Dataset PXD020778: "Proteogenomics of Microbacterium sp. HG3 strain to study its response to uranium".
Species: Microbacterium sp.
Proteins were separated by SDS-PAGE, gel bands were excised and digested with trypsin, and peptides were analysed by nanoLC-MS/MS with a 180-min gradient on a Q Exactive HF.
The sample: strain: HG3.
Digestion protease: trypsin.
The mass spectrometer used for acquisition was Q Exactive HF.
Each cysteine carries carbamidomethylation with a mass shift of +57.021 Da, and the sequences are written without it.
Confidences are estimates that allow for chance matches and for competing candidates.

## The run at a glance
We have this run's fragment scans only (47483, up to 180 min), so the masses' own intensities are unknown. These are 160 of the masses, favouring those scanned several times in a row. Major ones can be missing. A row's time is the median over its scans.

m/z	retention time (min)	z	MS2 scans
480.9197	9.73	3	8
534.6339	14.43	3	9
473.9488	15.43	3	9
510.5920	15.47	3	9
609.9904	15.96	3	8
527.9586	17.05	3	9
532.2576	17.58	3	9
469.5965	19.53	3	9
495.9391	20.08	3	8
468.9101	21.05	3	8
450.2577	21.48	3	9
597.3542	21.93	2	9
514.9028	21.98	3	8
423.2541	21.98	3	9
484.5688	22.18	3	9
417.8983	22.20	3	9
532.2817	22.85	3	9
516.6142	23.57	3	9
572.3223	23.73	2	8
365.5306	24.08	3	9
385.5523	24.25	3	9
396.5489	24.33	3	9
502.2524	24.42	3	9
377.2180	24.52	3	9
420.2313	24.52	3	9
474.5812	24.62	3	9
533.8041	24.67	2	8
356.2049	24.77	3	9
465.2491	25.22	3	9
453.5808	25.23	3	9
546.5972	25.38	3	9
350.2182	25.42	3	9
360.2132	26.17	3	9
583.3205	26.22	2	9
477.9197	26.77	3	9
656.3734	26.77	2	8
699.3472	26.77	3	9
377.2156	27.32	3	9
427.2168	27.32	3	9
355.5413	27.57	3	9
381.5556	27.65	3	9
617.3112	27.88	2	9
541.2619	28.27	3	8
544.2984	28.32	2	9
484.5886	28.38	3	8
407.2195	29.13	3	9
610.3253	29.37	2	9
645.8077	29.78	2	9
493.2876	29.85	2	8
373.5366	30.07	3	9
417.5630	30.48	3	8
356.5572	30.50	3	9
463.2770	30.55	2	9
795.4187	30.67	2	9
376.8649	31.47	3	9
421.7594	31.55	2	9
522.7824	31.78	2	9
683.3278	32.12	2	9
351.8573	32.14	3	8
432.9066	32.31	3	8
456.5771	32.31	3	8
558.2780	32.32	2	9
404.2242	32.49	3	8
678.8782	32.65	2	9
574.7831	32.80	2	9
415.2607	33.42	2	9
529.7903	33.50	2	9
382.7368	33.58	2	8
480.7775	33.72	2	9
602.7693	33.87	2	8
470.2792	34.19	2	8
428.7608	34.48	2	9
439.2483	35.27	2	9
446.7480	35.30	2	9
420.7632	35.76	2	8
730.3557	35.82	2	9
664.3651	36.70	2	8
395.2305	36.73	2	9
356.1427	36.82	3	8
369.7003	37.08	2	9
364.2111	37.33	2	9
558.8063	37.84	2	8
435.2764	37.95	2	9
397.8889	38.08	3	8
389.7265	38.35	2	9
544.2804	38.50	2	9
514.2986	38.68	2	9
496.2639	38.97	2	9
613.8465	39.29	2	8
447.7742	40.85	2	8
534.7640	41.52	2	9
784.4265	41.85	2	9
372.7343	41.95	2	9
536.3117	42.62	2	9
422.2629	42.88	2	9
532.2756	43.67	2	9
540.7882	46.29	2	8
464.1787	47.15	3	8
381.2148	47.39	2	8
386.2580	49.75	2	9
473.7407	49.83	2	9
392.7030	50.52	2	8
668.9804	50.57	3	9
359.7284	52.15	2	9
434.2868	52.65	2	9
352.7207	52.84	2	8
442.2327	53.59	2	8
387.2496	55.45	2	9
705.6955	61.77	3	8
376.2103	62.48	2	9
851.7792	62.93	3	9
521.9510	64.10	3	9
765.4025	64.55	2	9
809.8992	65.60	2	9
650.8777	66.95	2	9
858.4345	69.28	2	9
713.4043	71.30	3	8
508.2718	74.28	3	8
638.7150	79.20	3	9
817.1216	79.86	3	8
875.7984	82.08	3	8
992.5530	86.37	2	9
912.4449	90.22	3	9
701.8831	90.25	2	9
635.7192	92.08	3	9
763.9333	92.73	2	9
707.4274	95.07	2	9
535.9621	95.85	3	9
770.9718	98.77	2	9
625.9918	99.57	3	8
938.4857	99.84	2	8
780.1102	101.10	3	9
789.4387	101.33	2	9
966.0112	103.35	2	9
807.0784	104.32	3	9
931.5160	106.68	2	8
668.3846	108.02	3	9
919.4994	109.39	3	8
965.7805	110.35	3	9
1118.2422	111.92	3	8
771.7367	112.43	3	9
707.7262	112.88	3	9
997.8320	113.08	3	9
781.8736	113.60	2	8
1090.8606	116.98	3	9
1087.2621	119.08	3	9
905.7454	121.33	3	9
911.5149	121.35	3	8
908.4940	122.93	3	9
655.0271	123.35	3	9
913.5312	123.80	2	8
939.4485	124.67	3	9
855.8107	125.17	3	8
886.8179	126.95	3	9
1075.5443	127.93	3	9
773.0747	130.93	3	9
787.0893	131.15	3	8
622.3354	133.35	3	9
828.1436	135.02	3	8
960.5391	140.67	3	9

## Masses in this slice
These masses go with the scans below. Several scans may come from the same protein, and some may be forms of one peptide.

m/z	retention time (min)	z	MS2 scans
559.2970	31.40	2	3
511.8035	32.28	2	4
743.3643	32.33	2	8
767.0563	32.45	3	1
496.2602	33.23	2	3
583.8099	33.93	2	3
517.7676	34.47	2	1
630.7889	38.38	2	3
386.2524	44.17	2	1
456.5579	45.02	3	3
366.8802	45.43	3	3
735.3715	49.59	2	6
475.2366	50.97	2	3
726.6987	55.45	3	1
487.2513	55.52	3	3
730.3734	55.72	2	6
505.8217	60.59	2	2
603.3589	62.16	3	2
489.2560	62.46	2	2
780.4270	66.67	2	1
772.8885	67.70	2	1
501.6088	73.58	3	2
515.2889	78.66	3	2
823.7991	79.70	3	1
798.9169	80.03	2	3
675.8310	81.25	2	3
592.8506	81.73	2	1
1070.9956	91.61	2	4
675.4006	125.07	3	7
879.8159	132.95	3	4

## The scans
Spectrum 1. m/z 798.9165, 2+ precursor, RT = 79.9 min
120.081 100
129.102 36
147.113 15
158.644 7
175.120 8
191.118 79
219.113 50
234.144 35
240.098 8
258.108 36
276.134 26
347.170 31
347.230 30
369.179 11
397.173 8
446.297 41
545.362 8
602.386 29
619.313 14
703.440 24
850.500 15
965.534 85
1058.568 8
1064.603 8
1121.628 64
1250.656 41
Possible sequences:
  AFQEGVDFTGVVLSK (confident, 99%)
Interpreted peaks: 147.113 [y1], 234.144 [y2], 347.230 [y3], 446.297 [y4], 545.362 [y5], 602.386 [y6], 703.440 [y7], 850.500 [y8], 965.534 [y9], 1064.603 [y10], 1121.628 [y11], 1250.656 [y12], 219.113 [b2], 347.170 [b3], 129.102 [y1-H2O], 191.118 [a2], 240.098 [int(QE-H2O)], 258.108 [int(QE)], 276.134 [int(FQ)], 120.081 [Imm-F]

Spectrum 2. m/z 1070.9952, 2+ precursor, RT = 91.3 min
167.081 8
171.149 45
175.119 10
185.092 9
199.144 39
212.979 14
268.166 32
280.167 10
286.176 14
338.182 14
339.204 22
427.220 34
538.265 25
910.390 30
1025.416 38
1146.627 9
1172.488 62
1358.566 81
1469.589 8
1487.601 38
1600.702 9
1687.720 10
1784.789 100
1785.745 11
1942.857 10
Possible sequences:
  VVSAPSLEWFDEQDAEYR (possible, 60%)
  VVSAPSLEWFDEQDEAYR (unlikely, 25%)
More than one peptide fits the precursor and some of the fragments.
Interpreted peaks, assuming the first: 175.119 [y1], 338.182 [y2], 538.265 [y4], 910.390 [y7], 1025.416 [y8], 1172.488 [y9], 1358.566 [y10], 1487.601 [y11], 1600.702 [y12], 1687.720 [y13], 1784.789 [y14], 1942.857 [y16], 199.144 [b2], 286.176 [b3], 1469.589 [y11-H2O], 268.166 [b3-H2O], 339.204 [b4-H2O], 171.149 [a2], 167.081 [int(PS-H2O)], 185.092 [int(PS)], 427.220 [int(PSLE)]

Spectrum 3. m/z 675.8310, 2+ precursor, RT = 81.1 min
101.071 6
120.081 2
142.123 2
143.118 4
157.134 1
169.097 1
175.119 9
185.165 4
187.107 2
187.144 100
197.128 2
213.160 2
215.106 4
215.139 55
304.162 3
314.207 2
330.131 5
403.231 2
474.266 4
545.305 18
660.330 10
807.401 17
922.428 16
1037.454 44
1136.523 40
Possible sequences:
  TLVDDFDAAVER (confident, 99%)
Interpreted peaks: 175.119 [y1], 304.162 [y2], 403.231 [y3], 474.266 [y4], 545.305 [y5], 660.330 [y6], 807.401 [y7], 922.428 [y8], 1037.454 [y9], 1136.523 [y10], 215.139 [b2], 314.207 [b3], 197.128 [b2-H2O], 187.144 [a2], 185.165 [int(LV-CO)], 213.160 [int(LV)], 330.131 [int(VDD)], 120.081 [Imm-F]

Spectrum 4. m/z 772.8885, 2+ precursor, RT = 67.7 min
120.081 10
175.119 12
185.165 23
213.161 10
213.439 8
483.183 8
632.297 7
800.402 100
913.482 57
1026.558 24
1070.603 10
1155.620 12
Possible sequences:
  SSSGAEILPSPWSAR (probable, 90%)
Interpreted peaks: 175.119 [y1], 800.402 [y7], 913.482 [y8], 1026.558 [y9], 1155.620 [y10], 632.297 [b7]

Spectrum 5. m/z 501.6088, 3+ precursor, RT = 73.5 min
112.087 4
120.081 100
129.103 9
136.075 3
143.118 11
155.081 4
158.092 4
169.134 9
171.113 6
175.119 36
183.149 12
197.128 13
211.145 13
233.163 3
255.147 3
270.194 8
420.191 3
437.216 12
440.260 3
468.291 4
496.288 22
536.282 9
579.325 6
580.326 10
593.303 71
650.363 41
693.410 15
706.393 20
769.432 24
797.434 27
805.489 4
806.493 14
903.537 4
Possible sequences:
  RLPEPGFIGVFDR (confident, 99%)
Interpreted peaks: 175.119 [y1], 437.216 [y3], 536.282 [y4], 593.303 [y5], 706.393 [y6], 270.194 [b2], 496.288 [b4], 650.363 [b6], 797.434 [b7], 158.092 [y1-NH3], 420.191 [y3-NH3], 468.291 [a4], 769.432 [a7], 143.118 [int(IG-CO)], 155.081 [int(PG)], 171.113 [int(IG)], 183.149 [int(LP-CO)], 211.145 [int(LP)], 112.087 [Imm-R-NH3], 120.081 [Imm-F]

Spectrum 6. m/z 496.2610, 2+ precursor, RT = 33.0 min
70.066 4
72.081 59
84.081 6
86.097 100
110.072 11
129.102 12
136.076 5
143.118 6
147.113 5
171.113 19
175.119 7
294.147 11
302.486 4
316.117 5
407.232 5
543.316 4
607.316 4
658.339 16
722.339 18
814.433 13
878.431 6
Possible sequences:
  LGVDAELM[Oxidation]K (confident, 99%)
Interpreted peaks: 147.113 [y1], 294.147 [y2], 407.232 [y3], 607.316 [y5], 722.339 [y6], 878.431 [y8], 171.113 [b2], 129.102 [y1-H2O], 543.316 [y5-CH4SO], 658.339 [y6-CH4SO], 814.433 [y8-CH4SO], 143.118 [a2], 316.117 [int(DAE)], 72.081 [Imm-V], 84.081 [Imm-K-NH3], 86.097 [Imm-L/I]

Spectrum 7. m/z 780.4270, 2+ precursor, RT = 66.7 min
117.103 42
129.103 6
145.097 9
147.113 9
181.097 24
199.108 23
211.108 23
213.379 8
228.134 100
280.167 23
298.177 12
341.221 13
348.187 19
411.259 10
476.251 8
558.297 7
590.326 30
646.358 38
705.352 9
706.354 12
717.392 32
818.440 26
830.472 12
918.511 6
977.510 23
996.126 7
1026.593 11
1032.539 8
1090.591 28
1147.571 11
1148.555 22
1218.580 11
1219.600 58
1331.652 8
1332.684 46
Possible sequences:
  TAPTVIM[Oxidation]LAGLQGSGK (confident, 99%)
Interpreted peaks: 147.113 [y1], 348.187 [y4], 476.251 [y5], 646.358 [y7], 717.392 [y8], 830.472 [y9], 977.510 [y10], 1090.591 [y11], 129.103 [y1-H2O], 1026.593 [y11-CH4SO], 145.097 [a2], 280.167 [int(PTV-H2O)], 298.177 [int(PTV)], 411.259 [int(PTVI)], 558.297 [int(PTVIM[Oxidation])]
Likely interfering peptide: VQIADDVIDGSISAR/2 at m/z 779.91, with 228.134 [b2], 341.221 [b3], 590.326 [y6], 705.352 [y7], 818.440 [y8], 1032.539 [y10]

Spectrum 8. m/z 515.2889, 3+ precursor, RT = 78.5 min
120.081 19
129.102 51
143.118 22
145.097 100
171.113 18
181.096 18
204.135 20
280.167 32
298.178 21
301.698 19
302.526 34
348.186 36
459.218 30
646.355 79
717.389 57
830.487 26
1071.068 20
Against scan 7, the neutral mass is about 15.99 Da lighter. Shared peaks include scan 7's y4, y7, y8 and y9.
Possible sequences:
  TAPTVIMLAGLQGSGK (probable, 90%)
Interpreted peaks: 204.135 [y2], 348.186 [y4], 646.355 [y7], 717.389 [y8], 830.487 [y9], 129.102 [y1-H2O], 459.218 [y5-NH3], 145.097 [a2], 143.118 [int(GL-CO)], 171.113 [int(GL)], 280.167 [int(PTV-H2O)], 298.178 [int(PTV)]

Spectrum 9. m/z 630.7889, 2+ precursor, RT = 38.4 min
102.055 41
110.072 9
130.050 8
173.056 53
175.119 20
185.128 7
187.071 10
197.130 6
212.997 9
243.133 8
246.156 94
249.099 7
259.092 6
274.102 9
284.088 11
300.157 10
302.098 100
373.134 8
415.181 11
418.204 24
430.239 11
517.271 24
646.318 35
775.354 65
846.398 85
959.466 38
Possible sequences:
  DGELAEEVGDAR (confident, 99%)
Interpreted peaks: 175.119 [y1], 246.156 [y2], 418.204 [y4], 517.271 [y5], 646.318 [y6], 775.354 [y7], 846.398 [y8], 173.056 [b2], 302.098 [b3], 415.181 [b4], 284.088 [b3-H2O], 274.102 [a3], 185.128 [int(LA)], 187.071 [int(GE)], 243.133 [int(EL)], 259.092 [int(EE)], 300.157 [int(GEL)], 102.055 [Imm-E]

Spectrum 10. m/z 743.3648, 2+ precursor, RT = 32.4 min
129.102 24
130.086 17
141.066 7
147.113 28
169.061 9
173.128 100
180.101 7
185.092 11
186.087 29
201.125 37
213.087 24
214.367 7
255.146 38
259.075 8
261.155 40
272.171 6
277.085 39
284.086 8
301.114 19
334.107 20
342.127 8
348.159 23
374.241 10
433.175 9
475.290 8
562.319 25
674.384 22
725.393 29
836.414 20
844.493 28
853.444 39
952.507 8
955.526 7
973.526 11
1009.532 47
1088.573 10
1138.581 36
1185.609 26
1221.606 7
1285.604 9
Possible sequences:
  SIM[Oxidation]EGVQYSTINK (confident, 99%)
Interpreted peaks: 147.113 [y1], 261.155 [y2], 374.241 [y3], 475.290 [y4], 562.319 [y5], 725.393 [y6], 853.444 [y7], 952.507 [y8], 1009.532 [y9], 1138.581 [y10], 1285.604 [y11], 201.125 [b2], 348.159 [b3], 129.102 [y1-H2O], 130.086 [y1-NH3], 836.414 [y7-NH3], 1221.606 [y11-CH4SO], 173.128 [a2], 259.075 [int(M[Oxidation]E-H2O)], 277.085 [int(M[Oxidation]E)], 334.107 [int(M[Oxidation]EG)], 433.175 [int(M[Oxidation]EGV)]
Likely interfering peptide: ANDPDEGLTQANIK/2 at m/z 743.36, with 186.087 [b2], 301.114 [b3], 674.384 [y6], 844.493 [y8], 973.526 [y9], 1185.609 [y11]

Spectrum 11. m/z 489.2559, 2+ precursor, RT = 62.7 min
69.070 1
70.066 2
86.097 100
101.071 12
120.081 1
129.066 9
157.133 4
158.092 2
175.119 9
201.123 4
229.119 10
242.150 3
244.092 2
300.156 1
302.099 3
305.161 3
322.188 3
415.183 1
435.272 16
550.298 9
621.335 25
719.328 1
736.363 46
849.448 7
Possible sequences:
  GAIDADLFR (confident, 99%)
Interpreted peaks: 175.119 [y1], 322.188 [y2], 435.272 [y3], 550.298 [y4], 621.335 [y5], 736.363 [y6], 849.448 [y7], 129.066 [b2], 242.150 [b3], 158.092 [y1-NH3], 305.161 [y2-NH3], 101.071 [a2], 201.123 [int(ID-CO)], 229.119 [int(ID)], 300.156 [int(AID)], 302.099 [int(DAD)], 415.183 [int(IDAD)], 86.097 [Imm-L/I], 120.081 [Imm-F]

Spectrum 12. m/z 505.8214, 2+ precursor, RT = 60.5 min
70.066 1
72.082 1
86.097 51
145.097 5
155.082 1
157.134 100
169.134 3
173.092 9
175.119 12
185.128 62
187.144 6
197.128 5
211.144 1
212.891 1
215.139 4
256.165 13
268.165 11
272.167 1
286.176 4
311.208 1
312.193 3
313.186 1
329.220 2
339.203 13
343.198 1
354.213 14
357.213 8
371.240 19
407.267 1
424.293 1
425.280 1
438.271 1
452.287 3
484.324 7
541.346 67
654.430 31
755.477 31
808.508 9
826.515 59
Possible sequences:
  AIATLGLPVR (confident, 99%)
Interpreted peaks: 175.119 [y1], 371.240 [y3], 484.324 [y4], 541.346 [y5], 654.430 [y6], 755.477 [y7], 826.515 [y8], 185.128 [b2], 256.165 [b3], 357.213 [b4], 354.213 [y3-NH3], 808.508 [y8-H2O], 339.203 [b4-H2O], 452.287 [b5-H2O], 157.134 [a2], 329.220 [a4], 145.097 [int(AT-CO)], 155.082 [int(AT-H2O)], 169.134 [int(PV-CO)], 173.092 [int(AT)], 187.144 [int(TL-CO)], 197.128 [int(PV)], 211.144 [int(LP)], 215.139 [int(TL)], 268.165 [int(GLP)], 286.176 [int(IAT)], 343.198 [int(ATLG)], 70.066 [Imm-P], 72.082 [Imm-V], 86.097 [Imm-L/I]

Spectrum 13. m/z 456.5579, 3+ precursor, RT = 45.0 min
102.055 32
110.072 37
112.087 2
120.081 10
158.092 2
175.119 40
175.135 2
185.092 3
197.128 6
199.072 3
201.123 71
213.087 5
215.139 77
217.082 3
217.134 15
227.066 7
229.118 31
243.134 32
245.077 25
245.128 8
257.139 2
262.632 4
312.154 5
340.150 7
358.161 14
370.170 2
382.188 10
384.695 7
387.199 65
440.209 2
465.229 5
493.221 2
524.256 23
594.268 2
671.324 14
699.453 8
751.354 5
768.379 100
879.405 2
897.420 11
Possible sequences:
  LEDLEPFHPDR (confident, 99%)
Interpreted peaks: 175.119 [y1], 387.199 [y3], 524.256 [y4], 262.632 [y4^2+], 671.324 [y5], 768.379 [y6], 384.695 [y6^2+], 897.420 [y7], 243.134 [b2], 358.161 [b3], 158.092 [y1-NH3], 370.170 [y3-NH3], 751.354 [y6-NH3], 879.405 [y7-H2O], 440.209 [y7-H2O^2+], 340.150 [b3-H2O], 215.139 [a2], 185.092 [int(PD-CO)], 201.123 [int(DL-CO)], 213.087 [int(PD)], 217.082 [int(ED-CO)], 217.134 [int(PF-CO)], 227.066 [int(ED-H2O)], 229.118 [int(DL)], 245.077 [int(ED)], 245.128 [int(PF)], 382.188 [int(PFH)], 594.268 [int(PFHPD)], 102.055 [Imm-E], 110.072 [Imm-H], 112.087 [Imm-R-NH3], 120.081 [Imm-F]

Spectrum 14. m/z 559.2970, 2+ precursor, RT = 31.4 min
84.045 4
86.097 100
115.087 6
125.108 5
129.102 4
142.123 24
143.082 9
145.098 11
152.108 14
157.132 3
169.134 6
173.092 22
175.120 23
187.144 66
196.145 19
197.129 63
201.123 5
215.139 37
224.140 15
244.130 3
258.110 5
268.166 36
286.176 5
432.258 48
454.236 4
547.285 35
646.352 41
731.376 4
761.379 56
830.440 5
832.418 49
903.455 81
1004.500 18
Possible sequences:
  LTAADVDGTVR (confident, 99%)
Interpreted peaks: 175.120 [y1], 432.258 [y4], 547.285 [y5], 646.352 [y6], 761.379 [y7], 832.418 [y8], 903.455 [y9], 1004.500 [y10], 215.139 [b2], 286.176 [b3], 197.129 [b2-H2O], 268.166 [b3-H2O], 187.144 [a2], 115.087 [int(AA-CO)], 143.082 [int(AA)], 145.098 [int(TA-CO)], 173.092 [int(TA)], 201.123 [int(TV)], 244.130 [int(TAA)], 258.110 [int(AAD)], 86.097 [Imm-L/I]

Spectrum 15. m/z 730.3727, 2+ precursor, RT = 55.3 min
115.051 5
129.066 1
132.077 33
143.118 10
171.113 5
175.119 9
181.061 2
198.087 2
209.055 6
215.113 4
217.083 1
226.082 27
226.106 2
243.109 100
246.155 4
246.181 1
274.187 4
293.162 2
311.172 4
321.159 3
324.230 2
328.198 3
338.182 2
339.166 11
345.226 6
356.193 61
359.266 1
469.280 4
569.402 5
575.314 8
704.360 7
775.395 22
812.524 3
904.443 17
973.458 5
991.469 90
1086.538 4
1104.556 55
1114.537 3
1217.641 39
Possible sequences:
  NQLISEAETEVAR (confident, 99%)
Interpreted peaks: 175.119 [y1], 246.155 [y2], 345.226 [y3], 575.314 [y5], 704.360 [y6], 775.395 [y7], 904.443 [y8], 991.469 [y9], 1104.556 [y10], 1217.641 [y11], 243.109 [b2], 356.193 [b3], 469.280 [b4], 973.458 [y9-H2O], 1086.538 [y10-H2O], 226.082 [b2-NH3], 338.182 [b3-H2O], 339.166 [b3-NH3], 215.113 [a2], 328.198 [a3], 143.118 [int(VA-CO)], 171.113 [int(VA)], 217.083 [int(SE)]

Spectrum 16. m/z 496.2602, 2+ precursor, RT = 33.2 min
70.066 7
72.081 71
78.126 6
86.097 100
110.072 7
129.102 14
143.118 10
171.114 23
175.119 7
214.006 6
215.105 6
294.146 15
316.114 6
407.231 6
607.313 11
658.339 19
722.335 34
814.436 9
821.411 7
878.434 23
Same precursor as scan 6 and at about the same time. The peaks in common include scan 6's b2, y2, y3, y5, y6 and y8.
Possible sequences:
  LGVDAELM[Oxidation]K (confident, 99%)
Interpreted peaks: 294.146 [y2], 407.231 [y3], 607.313 [y5], 722.335 [y6], 821.411 [y7], 878.434 [y8], 171.114 [b2], 129.102 [y1-H2O], 658.339 [y6-CH4SO], 814.436 [y8-CH4SO], 143.118 [a2], 215.105 [int(VD)], 316.114 [int(DAE)], 72.081 [Imm-V], 86.097 [Imm-L/I]

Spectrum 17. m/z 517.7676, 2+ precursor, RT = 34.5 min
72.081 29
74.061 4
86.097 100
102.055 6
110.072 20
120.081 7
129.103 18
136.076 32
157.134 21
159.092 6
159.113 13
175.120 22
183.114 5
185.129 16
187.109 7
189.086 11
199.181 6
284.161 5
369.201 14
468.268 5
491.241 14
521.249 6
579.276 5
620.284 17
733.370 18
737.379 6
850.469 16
Possible sequences:
  TSILEGQMR (confident, 99%)
Interpreted peaks: 175.120 [y1], 491.241 [y4], 620.284 [y5], 733.370 [y6], 189.086 [b2], 284.161 [b3-H2O], 74.061 [a1], 86.097 [Imm-L/I], 102.055 [Imm-E]

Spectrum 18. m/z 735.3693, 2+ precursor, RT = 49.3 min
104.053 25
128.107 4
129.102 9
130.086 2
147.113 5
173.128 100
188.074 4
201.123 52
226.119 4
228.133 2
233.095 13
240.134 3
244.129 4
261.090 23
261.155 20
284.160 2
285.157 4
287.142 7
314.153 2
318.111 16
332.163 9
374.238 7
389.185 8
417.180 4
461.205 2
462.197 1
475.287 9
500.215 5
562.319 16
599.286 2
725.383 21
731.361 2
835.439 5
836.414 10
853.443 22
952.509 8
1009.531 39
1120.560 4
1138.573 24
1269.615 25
Relative to scan 10, the neutral mass is about 15.99 Da lighter. The peaks in common include that scan's y3, y4, y5, y6, y7, y8, y9 and y10. Moved by the same mass: that scan's b3 to 332.163, y11 to 1269.615.
Possible sequences:
  SIMEGVQYSTINK (confident, 99%)
Interpreted peaks: 147.113 [y1], 261.155 [y2], 374.238 [y3], 475.287 [y4], 562.319 [y5], 725.383 [y6], 853.443 [y7], 952.509 [y8], 1009.531 [y9], 1138.573 [y10], 1269.615 [y11], 201.123 [b2], 332.163 [b3], 461.205 [b4], 129.102 [y1-H2O], 130.086 [y1-NH3], 244.129 [y2-NH3], 836.414 [y7-NH3], 1120.560 [y10-H2O], 314.153 [b3-H2O], 500.215 [b5-H2O], 599.286 [b6-H2O], 173.128 [a2], 228.133 [int(VQ)], 233.095 [int(ME-CO)], 261.090 [int(ME)], 285.157 [int(GVQ)], 318.111 [int(MEG)], 417.180 [int(MEGV)], 104.053 [Imm-M]

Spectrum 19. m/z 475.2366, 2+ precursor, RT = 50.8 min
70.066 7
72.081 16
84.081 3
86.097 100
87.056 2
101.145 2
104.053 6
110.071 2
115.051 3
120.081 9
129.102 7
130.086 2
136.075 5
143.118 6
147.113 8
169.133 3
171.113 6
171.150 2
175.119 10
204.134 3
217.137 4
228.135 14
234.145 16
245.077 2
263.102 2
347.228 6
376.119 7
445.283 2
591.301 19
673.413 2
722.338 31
Possible sequences:
  GGLMDELSK (confident, 99%)
Interpreted peaks: 147.113 [y1], 234.145 [y2], 347.228 [y3], 591.301 [y5], 722.338 [y6], 115.051 [b2], 228.135 [b3], 129.102 [y1-H2O], 130.086 [y1-NH3], 87.056 [a2], 143.118 [int(GL-CO)], 171.113 [int(GL)], 245.077 [int(DE)], 376.119 [int(MDE)], 84.081 [Imm-K-NH3], 86.097 [Imm-L/I], 104.053 [Imm-M]

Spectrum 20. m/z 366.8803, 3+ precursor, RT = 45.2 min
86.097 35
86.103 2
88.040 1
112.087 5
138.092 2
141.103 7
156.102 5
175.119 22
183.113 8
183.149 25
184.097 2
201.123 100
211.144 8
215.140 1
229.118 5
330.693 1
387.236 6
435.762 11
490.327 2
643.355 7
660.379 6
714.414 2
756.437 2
Possible sequences:
  DLPLSELRR (confident, 99%)
Interpreted peaks: 175.119 [y1], 660.379 [y5], 330.693 [y5^2+], 387.236 [y6^2+], 435.762 [y7^2+], 229.118 [b2], 643.355 [y5-NH3], 756.437 [y6-NH3], 88.040 [a1], 201.123 [a2], 183.149 [int(LP-CO)], 211.144 [int(LP)], 86.097 [Imm-L/I], 112.087 [Imm-R-NH3]

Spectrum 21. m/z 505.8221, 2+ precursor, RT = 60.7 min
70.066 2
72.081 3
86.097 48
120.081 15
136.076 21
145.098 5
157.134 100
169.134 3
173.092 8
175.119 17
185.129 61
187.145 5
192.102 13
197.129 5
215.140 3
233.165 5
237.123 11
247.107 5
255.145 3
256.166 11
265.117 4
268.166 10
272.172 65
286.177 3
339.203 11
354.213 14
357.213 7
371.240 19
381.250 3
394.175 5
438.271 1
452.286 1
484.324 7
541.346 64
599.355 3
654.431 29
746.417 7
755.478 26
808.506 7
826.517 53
Same precursor as scan 12 and at about the same time. Shared peaks include scan 12's b4, y1, y3, y4, y5, y6, y7 and y8.
Possible sequences:
  AIATLGLPVR (confident, 98%)
Interpreted peaks: 175.119 [y1], 371.240 [y3], 484.324 [y4], 541.346 [y5], 654.431 [y6], 755.478 [y7], 826.517 [y8], 185.129 [b2], 256.166 [b3], 357.213 [b4], 354.213 [y3-NH3], 808.506 [y8-H2O], 339.203 [b4-H2O], 452.286 [b5-H2O], 157.134 [a2], 145.098 [int(AT-CO)], 169.134 [int(PV-CO)], 173.092 [int(AT)], 187.145 [int(TL-CO)], 197.129 [int(PV)], 215.140 [int(TL)], 268.166 [int(GLP)], 286.177 [int(IAT)], 381.250 [int(LGLP)], 70.066 [Imm-P], 72.081 [Imm-V], 86.097 [Imm-L/I]

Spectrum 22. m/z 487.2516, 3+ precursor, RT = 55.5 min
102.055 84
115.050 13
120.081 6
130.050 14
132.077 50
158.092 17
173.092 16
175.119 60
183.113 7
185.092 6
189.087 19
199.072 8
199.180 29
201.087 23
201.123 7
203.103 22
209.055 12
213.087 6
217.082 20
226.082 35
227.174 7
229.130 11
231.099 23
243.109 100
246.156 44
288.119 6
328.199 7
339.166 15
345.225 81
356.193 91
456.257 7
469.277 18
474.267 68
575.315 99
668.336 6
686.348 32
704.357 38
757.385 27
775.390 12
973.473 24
Same neutral mass as scan 15, in a different charge state and at about the same time. The peaks in common include that scan's b3, b4, y1, y2, y3, y5, y6 and y7.
Possible sequences:
  NQLISEAETEVAR (confident, 99%)
Interpreted peaks: 175.119 [y1], 246.156 [y2], 345.225 [y3], 474.267 [y4], 575.315 [y5], 704.357 [y6], 775.390 [y7], 243.109 [b2], 356.193 [b3], 469.277 [b4], 158.092 [y1-NH3], 229.130 [y2-NH3], 456.257 [y4-H2O], 686.348 [y6-H2O], 757.385 [y7-H2O], 226.082 [b2-NH3], 339.166 [b3-NH3], 328.199 [a3], 173.092 [int(EA-CO)], 183.113 [int(IS-H2O)], 189.087 [int(SE-CO)], 199.072 [int(SE-H2O)], 199.180 [int(LI-CO)], 201.087 [int(EA)], 201.123 [int(IS)], 203.103 [int(ET-CO)], 213.087 [int(ET-H2O)], 217.082 [int(SE)], 227.174 [int(LI)], 231.099 [int(ET)], 288.119 [int(SEA)], 102.055 [Imm-E]

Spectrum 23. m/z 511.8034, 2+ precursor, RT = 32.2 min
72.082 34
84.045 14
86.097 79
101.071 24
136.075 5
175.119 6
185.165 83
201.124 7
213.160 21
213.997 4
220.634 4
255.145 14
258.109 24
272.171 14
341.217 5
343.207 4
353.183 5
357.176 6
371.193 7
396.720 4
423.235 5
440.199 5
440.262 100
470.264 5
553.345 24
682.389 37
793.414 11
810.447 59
Possible sequences:
  LVQEIPAPR (confident, 99%)
Interpreted peaks: 175.119 [y1], 272.171 [y2], 343.207 [y3], 440.262 [y4], 220.634 [y4^2+], 553.345 [y5], 682.389 [y6], 810.447 [y7], 213.160 [b2], 341.217 [b3], 470.264 [b4], 255.145 [y2-NH3], 423.235 [y4-NH3], 793.414 [y7-NH3], 396.720 [y7-H2O^2+], 185.165 [a2], 258.109 [int(QE)], 353.183 [int(QEI-H2O)], 357.176 [int(VQE)], 371.193 [int(QEI)], 72.082 [Imm-V], 84.045 [Imm-E-H2O], 86.097 [Imm-L/I], 101.071 [Imm-Q]

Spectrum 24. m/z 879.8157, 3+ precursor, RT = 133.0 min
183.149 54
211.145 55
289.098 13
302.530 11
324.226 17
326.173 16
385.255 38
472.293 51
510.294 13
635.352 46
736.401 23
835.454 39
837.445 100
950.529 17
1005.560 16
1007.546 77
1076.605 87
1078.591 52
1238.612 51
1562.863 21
Possible sequences:
  IPDALPLDVAAPLLCAGITTYSPLR (confident, 99%)
Interpreted peaks: 385.255 [y3], 472.293 [y4], 635.352 [y5], 736.401 [y6], 837.445 [y7], 950.529 [y8], 1007.546 [y9], 1078.591 [y10], 1238.612 [y11], 211.145 [b2], 326.173 [b3], 510.294 [b5], 835.454 [b8], 1005.560 [b10], 1076.605 [b11], 183.149 [a2], 289.098 [int(CAG)], 324.226 [int(LPL)]

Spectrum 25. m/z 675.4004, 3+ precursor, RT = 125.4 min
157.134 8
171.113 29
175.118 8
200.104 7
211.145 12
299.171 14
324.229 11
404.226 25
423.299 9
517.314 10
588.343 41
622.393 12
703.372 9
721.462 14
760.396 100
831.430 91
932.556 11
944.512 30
Possible sequences: unknown

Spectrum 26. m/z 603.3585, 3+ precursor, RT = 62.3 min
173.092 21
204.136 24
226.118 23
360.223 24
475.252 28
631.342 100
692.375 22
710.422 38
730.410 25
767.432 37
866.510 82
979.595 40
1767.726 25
Possible sequences:
  LTERPAVVLVVGVN[Deamidated]GVGK (probable, 90%)
Interpreted peaks: 204.136 [y2], 360.223 [y4], 475.252 [y5], 631.342 [y7], 730.410 [y8], 866.510 [b8], 979.595 [b9]

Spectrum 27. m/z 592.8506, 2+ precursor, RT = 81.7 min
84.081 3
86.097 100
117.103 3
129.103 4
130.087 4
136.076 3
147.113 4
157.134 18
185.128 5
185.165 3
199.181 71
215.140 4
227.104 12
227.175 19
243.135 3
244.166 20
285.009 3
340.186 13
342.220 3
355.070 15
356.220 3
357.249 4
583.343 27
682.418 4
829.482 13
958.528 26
Possible sequences:
  IIEFVPELPK (confident, 99%)
Interpreted peaks: 147.113 [y1], 244.166 [y2], 357.249 [y3], 583.343 [y5], 682.418 [y6], 829.482 [y7], 958.528 [y8], 227.175 [b2], 356.220 [b3], 129.103 [y1-H2O], 130.087 [y1-NH3], 199.181 [a2], 215.140 [int(IE-CO)], 227.104 [int(PE)], 243.135 [int(IE)], 340.186 [int(PEL)], 84.081 [Imm-K-NH3], 86.097 [Imm-L/I]

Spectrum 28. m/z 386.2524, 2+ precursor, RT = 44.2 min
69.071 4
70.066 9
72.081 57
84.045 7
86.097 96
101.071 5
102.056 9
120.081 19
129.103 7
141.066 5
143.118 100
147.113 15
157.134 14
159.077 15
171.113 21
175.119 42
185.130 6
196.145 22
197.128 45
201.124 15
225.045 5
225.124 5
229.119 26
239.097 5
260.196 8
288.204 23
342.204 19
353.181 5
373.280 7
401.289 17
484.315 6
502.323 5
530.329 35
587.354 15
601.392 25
Possible sequences:
  AVVELLK (confident, 99%)
Interpreted peaks: 147.113 [y1], 260.196 [y2], 373.280 [y3], 502.323 [y4], 601.392 [y5], 171.113 [b2], 129.103 [y1-H2O], 484.315 [y4-H2O], 143.118 [a2], 201.124 [int(VE-CO)], 229.119 [int(VE)], 342.204 [int(VEL)], 72.081 [Imm-V], 84.045 [Imm-E-H2O], 86.097 [Imm-L/I], 102.056 [Imm-E]

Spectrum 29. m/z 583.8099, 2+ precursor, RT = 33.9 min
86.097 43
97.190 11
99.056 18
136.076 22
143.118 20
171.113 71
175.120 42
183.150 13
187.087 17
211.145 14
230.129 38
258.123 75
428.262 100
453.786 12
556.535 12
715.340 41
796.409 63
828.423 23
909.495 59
Possible sequences:
  AVAPLGDDPGVR (probable, 90%)
Interpreted peaks: 175.120 [y1], 428.262 [y4], 715.340 [y7], 828.423 [y8], 171.113 [b2], 143.118 [a2], 183.150 [int(PL-CO)], 211.145 [int(PL)], 86.097 [Imm-L/I]

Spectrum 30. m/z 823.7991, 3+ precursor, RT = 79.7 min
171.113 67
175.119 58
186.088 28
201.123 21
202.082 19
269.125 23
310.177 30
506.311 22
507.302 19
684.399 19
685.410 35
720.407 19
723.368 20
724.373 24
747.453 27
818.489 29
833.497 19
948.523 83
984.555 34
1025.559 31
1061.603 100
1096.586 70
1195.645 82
Possible sequences:
  IGHVVLGAAAGQTVVADSTSVLIYK (probable, 90%)
Interpreted peaks: 310.177 [y2], 1025.559 [y9], 1096.586 [y10], 1195.645 [y11], 171.113 [b2], 506.311 [b5], 747.453 [b8], 818.489 [b9], 186.088 [int(GQ)], 201.123 [int(TV)]

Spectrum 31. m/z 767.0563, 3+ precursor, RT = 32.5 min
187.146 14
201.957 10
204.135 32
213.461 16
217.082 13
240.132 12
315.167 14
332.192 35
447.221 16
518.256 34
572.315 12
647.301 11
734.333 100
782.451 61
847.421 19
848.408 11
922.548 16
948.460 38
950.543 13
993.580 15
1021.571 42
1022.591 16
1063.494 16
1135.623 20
Possible sequences:
  VGASTRPLPAANTDTISEADQGK (confident, 99%)
Interpreted peaks: 204.135 [y2], 332.192 [y3], 447.221 [y4], 518.256 [y5], 647.301 [y6], 734.333 [y7], 847.421 [y8], 948.460 [y9], 1063.494 [y10], 315.167 [b4], 572.315 [b6], 782.451 [b8], 950.543 [b10], 1021.571 [b11], 1135.623 [b12], 922.548 [a10], 993.580 [a11], 217.082 [int(TD)], 240.132 [int(PAA)]

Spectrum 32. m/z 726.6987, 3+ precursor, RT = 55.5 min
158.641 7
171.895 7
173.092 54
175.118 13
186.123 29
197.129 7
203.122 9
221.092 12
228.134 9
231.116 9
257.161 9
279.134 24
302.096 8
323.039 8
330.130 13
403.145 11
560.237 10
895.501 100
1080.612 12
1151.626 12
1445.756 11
Possible sequences: no confident match

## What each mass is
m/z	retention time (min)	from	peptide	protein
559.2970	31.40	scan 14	LTAADVDGTVR	ffh
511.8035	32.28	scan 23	LVQEIPAPR	-
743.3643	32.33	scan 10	SIM[Oxidation]EGVQYSTINK	-
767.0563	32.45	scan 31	VGASTRPLPAANTDTISEADQGK	Fibronectin type III (A0A4Y4B7G3)
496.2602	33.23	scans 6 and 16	LGVDAELM[Oxidation]K	ffh
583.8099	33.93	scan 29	AVAPLGDDPGVR	-
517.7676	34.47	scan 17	TSILEGQMR	Metal-sensitive transcriptional regulator (A0ACD4B334)
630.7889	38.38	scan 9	DGELAEEVGDAR	-
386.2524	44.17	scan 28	AVVELLK	Metal-sensitive transcriptional regulator (A0ACD4B334)
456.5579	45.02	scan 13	LEDLEPFHPDR	ffh
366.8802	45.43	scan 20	DLPLSELRR	-
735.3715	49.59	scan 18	SIMEGVQYSTINK	-
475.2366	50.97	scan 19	GGLMDELSK	ftsY
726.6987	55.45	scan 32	unknown	-
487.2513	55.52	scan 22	NQLISEAETEVAR	-
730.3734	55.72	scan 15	NQLISEAETEVAR	-
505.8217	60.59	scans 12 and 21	AIATLGLPVR	-
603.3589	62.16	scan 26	LTERPAVVLVVGVN[Deamidated]GVGK	ftsY
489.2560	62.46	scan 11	GAIDADLFR	-
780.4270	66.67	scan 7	TAPTVIM[Oxidation]LAGLQGSGK	ffh
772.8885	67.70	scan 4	SSSGAEILPSPWSAR	-
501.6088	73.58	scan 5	RLPEPGFIGVFDR	-
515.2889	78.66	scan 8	TAPTVIMLAGLQGSGK	ffh
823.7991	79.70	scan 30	IGHVVLGAAAGQTVVADSTSVLIYK	-
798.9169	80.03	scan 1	AFQEGVDFTGVVLSK	ffh
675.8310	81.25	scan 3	TLVDDFDAAVER	-
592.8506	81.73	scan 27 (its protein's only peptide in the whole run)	IIEFVPELPK	AMP-binding protein (A0AAD3ZYF5) (rests on one peptide)
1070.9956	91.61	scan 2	VVSAPSLEWFDEQDAEYR (uncertain)	Transketolase (A0A4Y4BAK9), if the peptide is right
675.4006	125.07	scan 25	unknown	-
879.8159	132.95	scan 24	IPDALPLDVAAPLLCAGITTYSPLR	NAD(P)-dependent alcohol dehydrogenase (A0ACD4B7N1)

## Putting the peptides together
- Scans 1, 6, 7, 8, 13, 14 and 16: 5 peptides of Signal recognition particle protein (ffh, A0AAD3ZZP9, Microbacterium maritypicum). These scans cover residues 24-34, 100-115, 199-207, 239-253 and 283-293 of its 521 residues.
- Scans 17 and 28: 2 peptides of Metal-sensitive transcriptional regulator (NMQ05_13340, A0ACD4B334, Microbacterium maritypicum). These scans cover residues 13-21 and 77-83 of its 90 residues.
- Scans 19 and 26: 2 peptides of Signal recognition particle receptor FtsY (ftsY, A0A4Y4B6J2, Microbacterium maritypicum). These scans cover residues 86-103 and 189-197 of its 290 residues.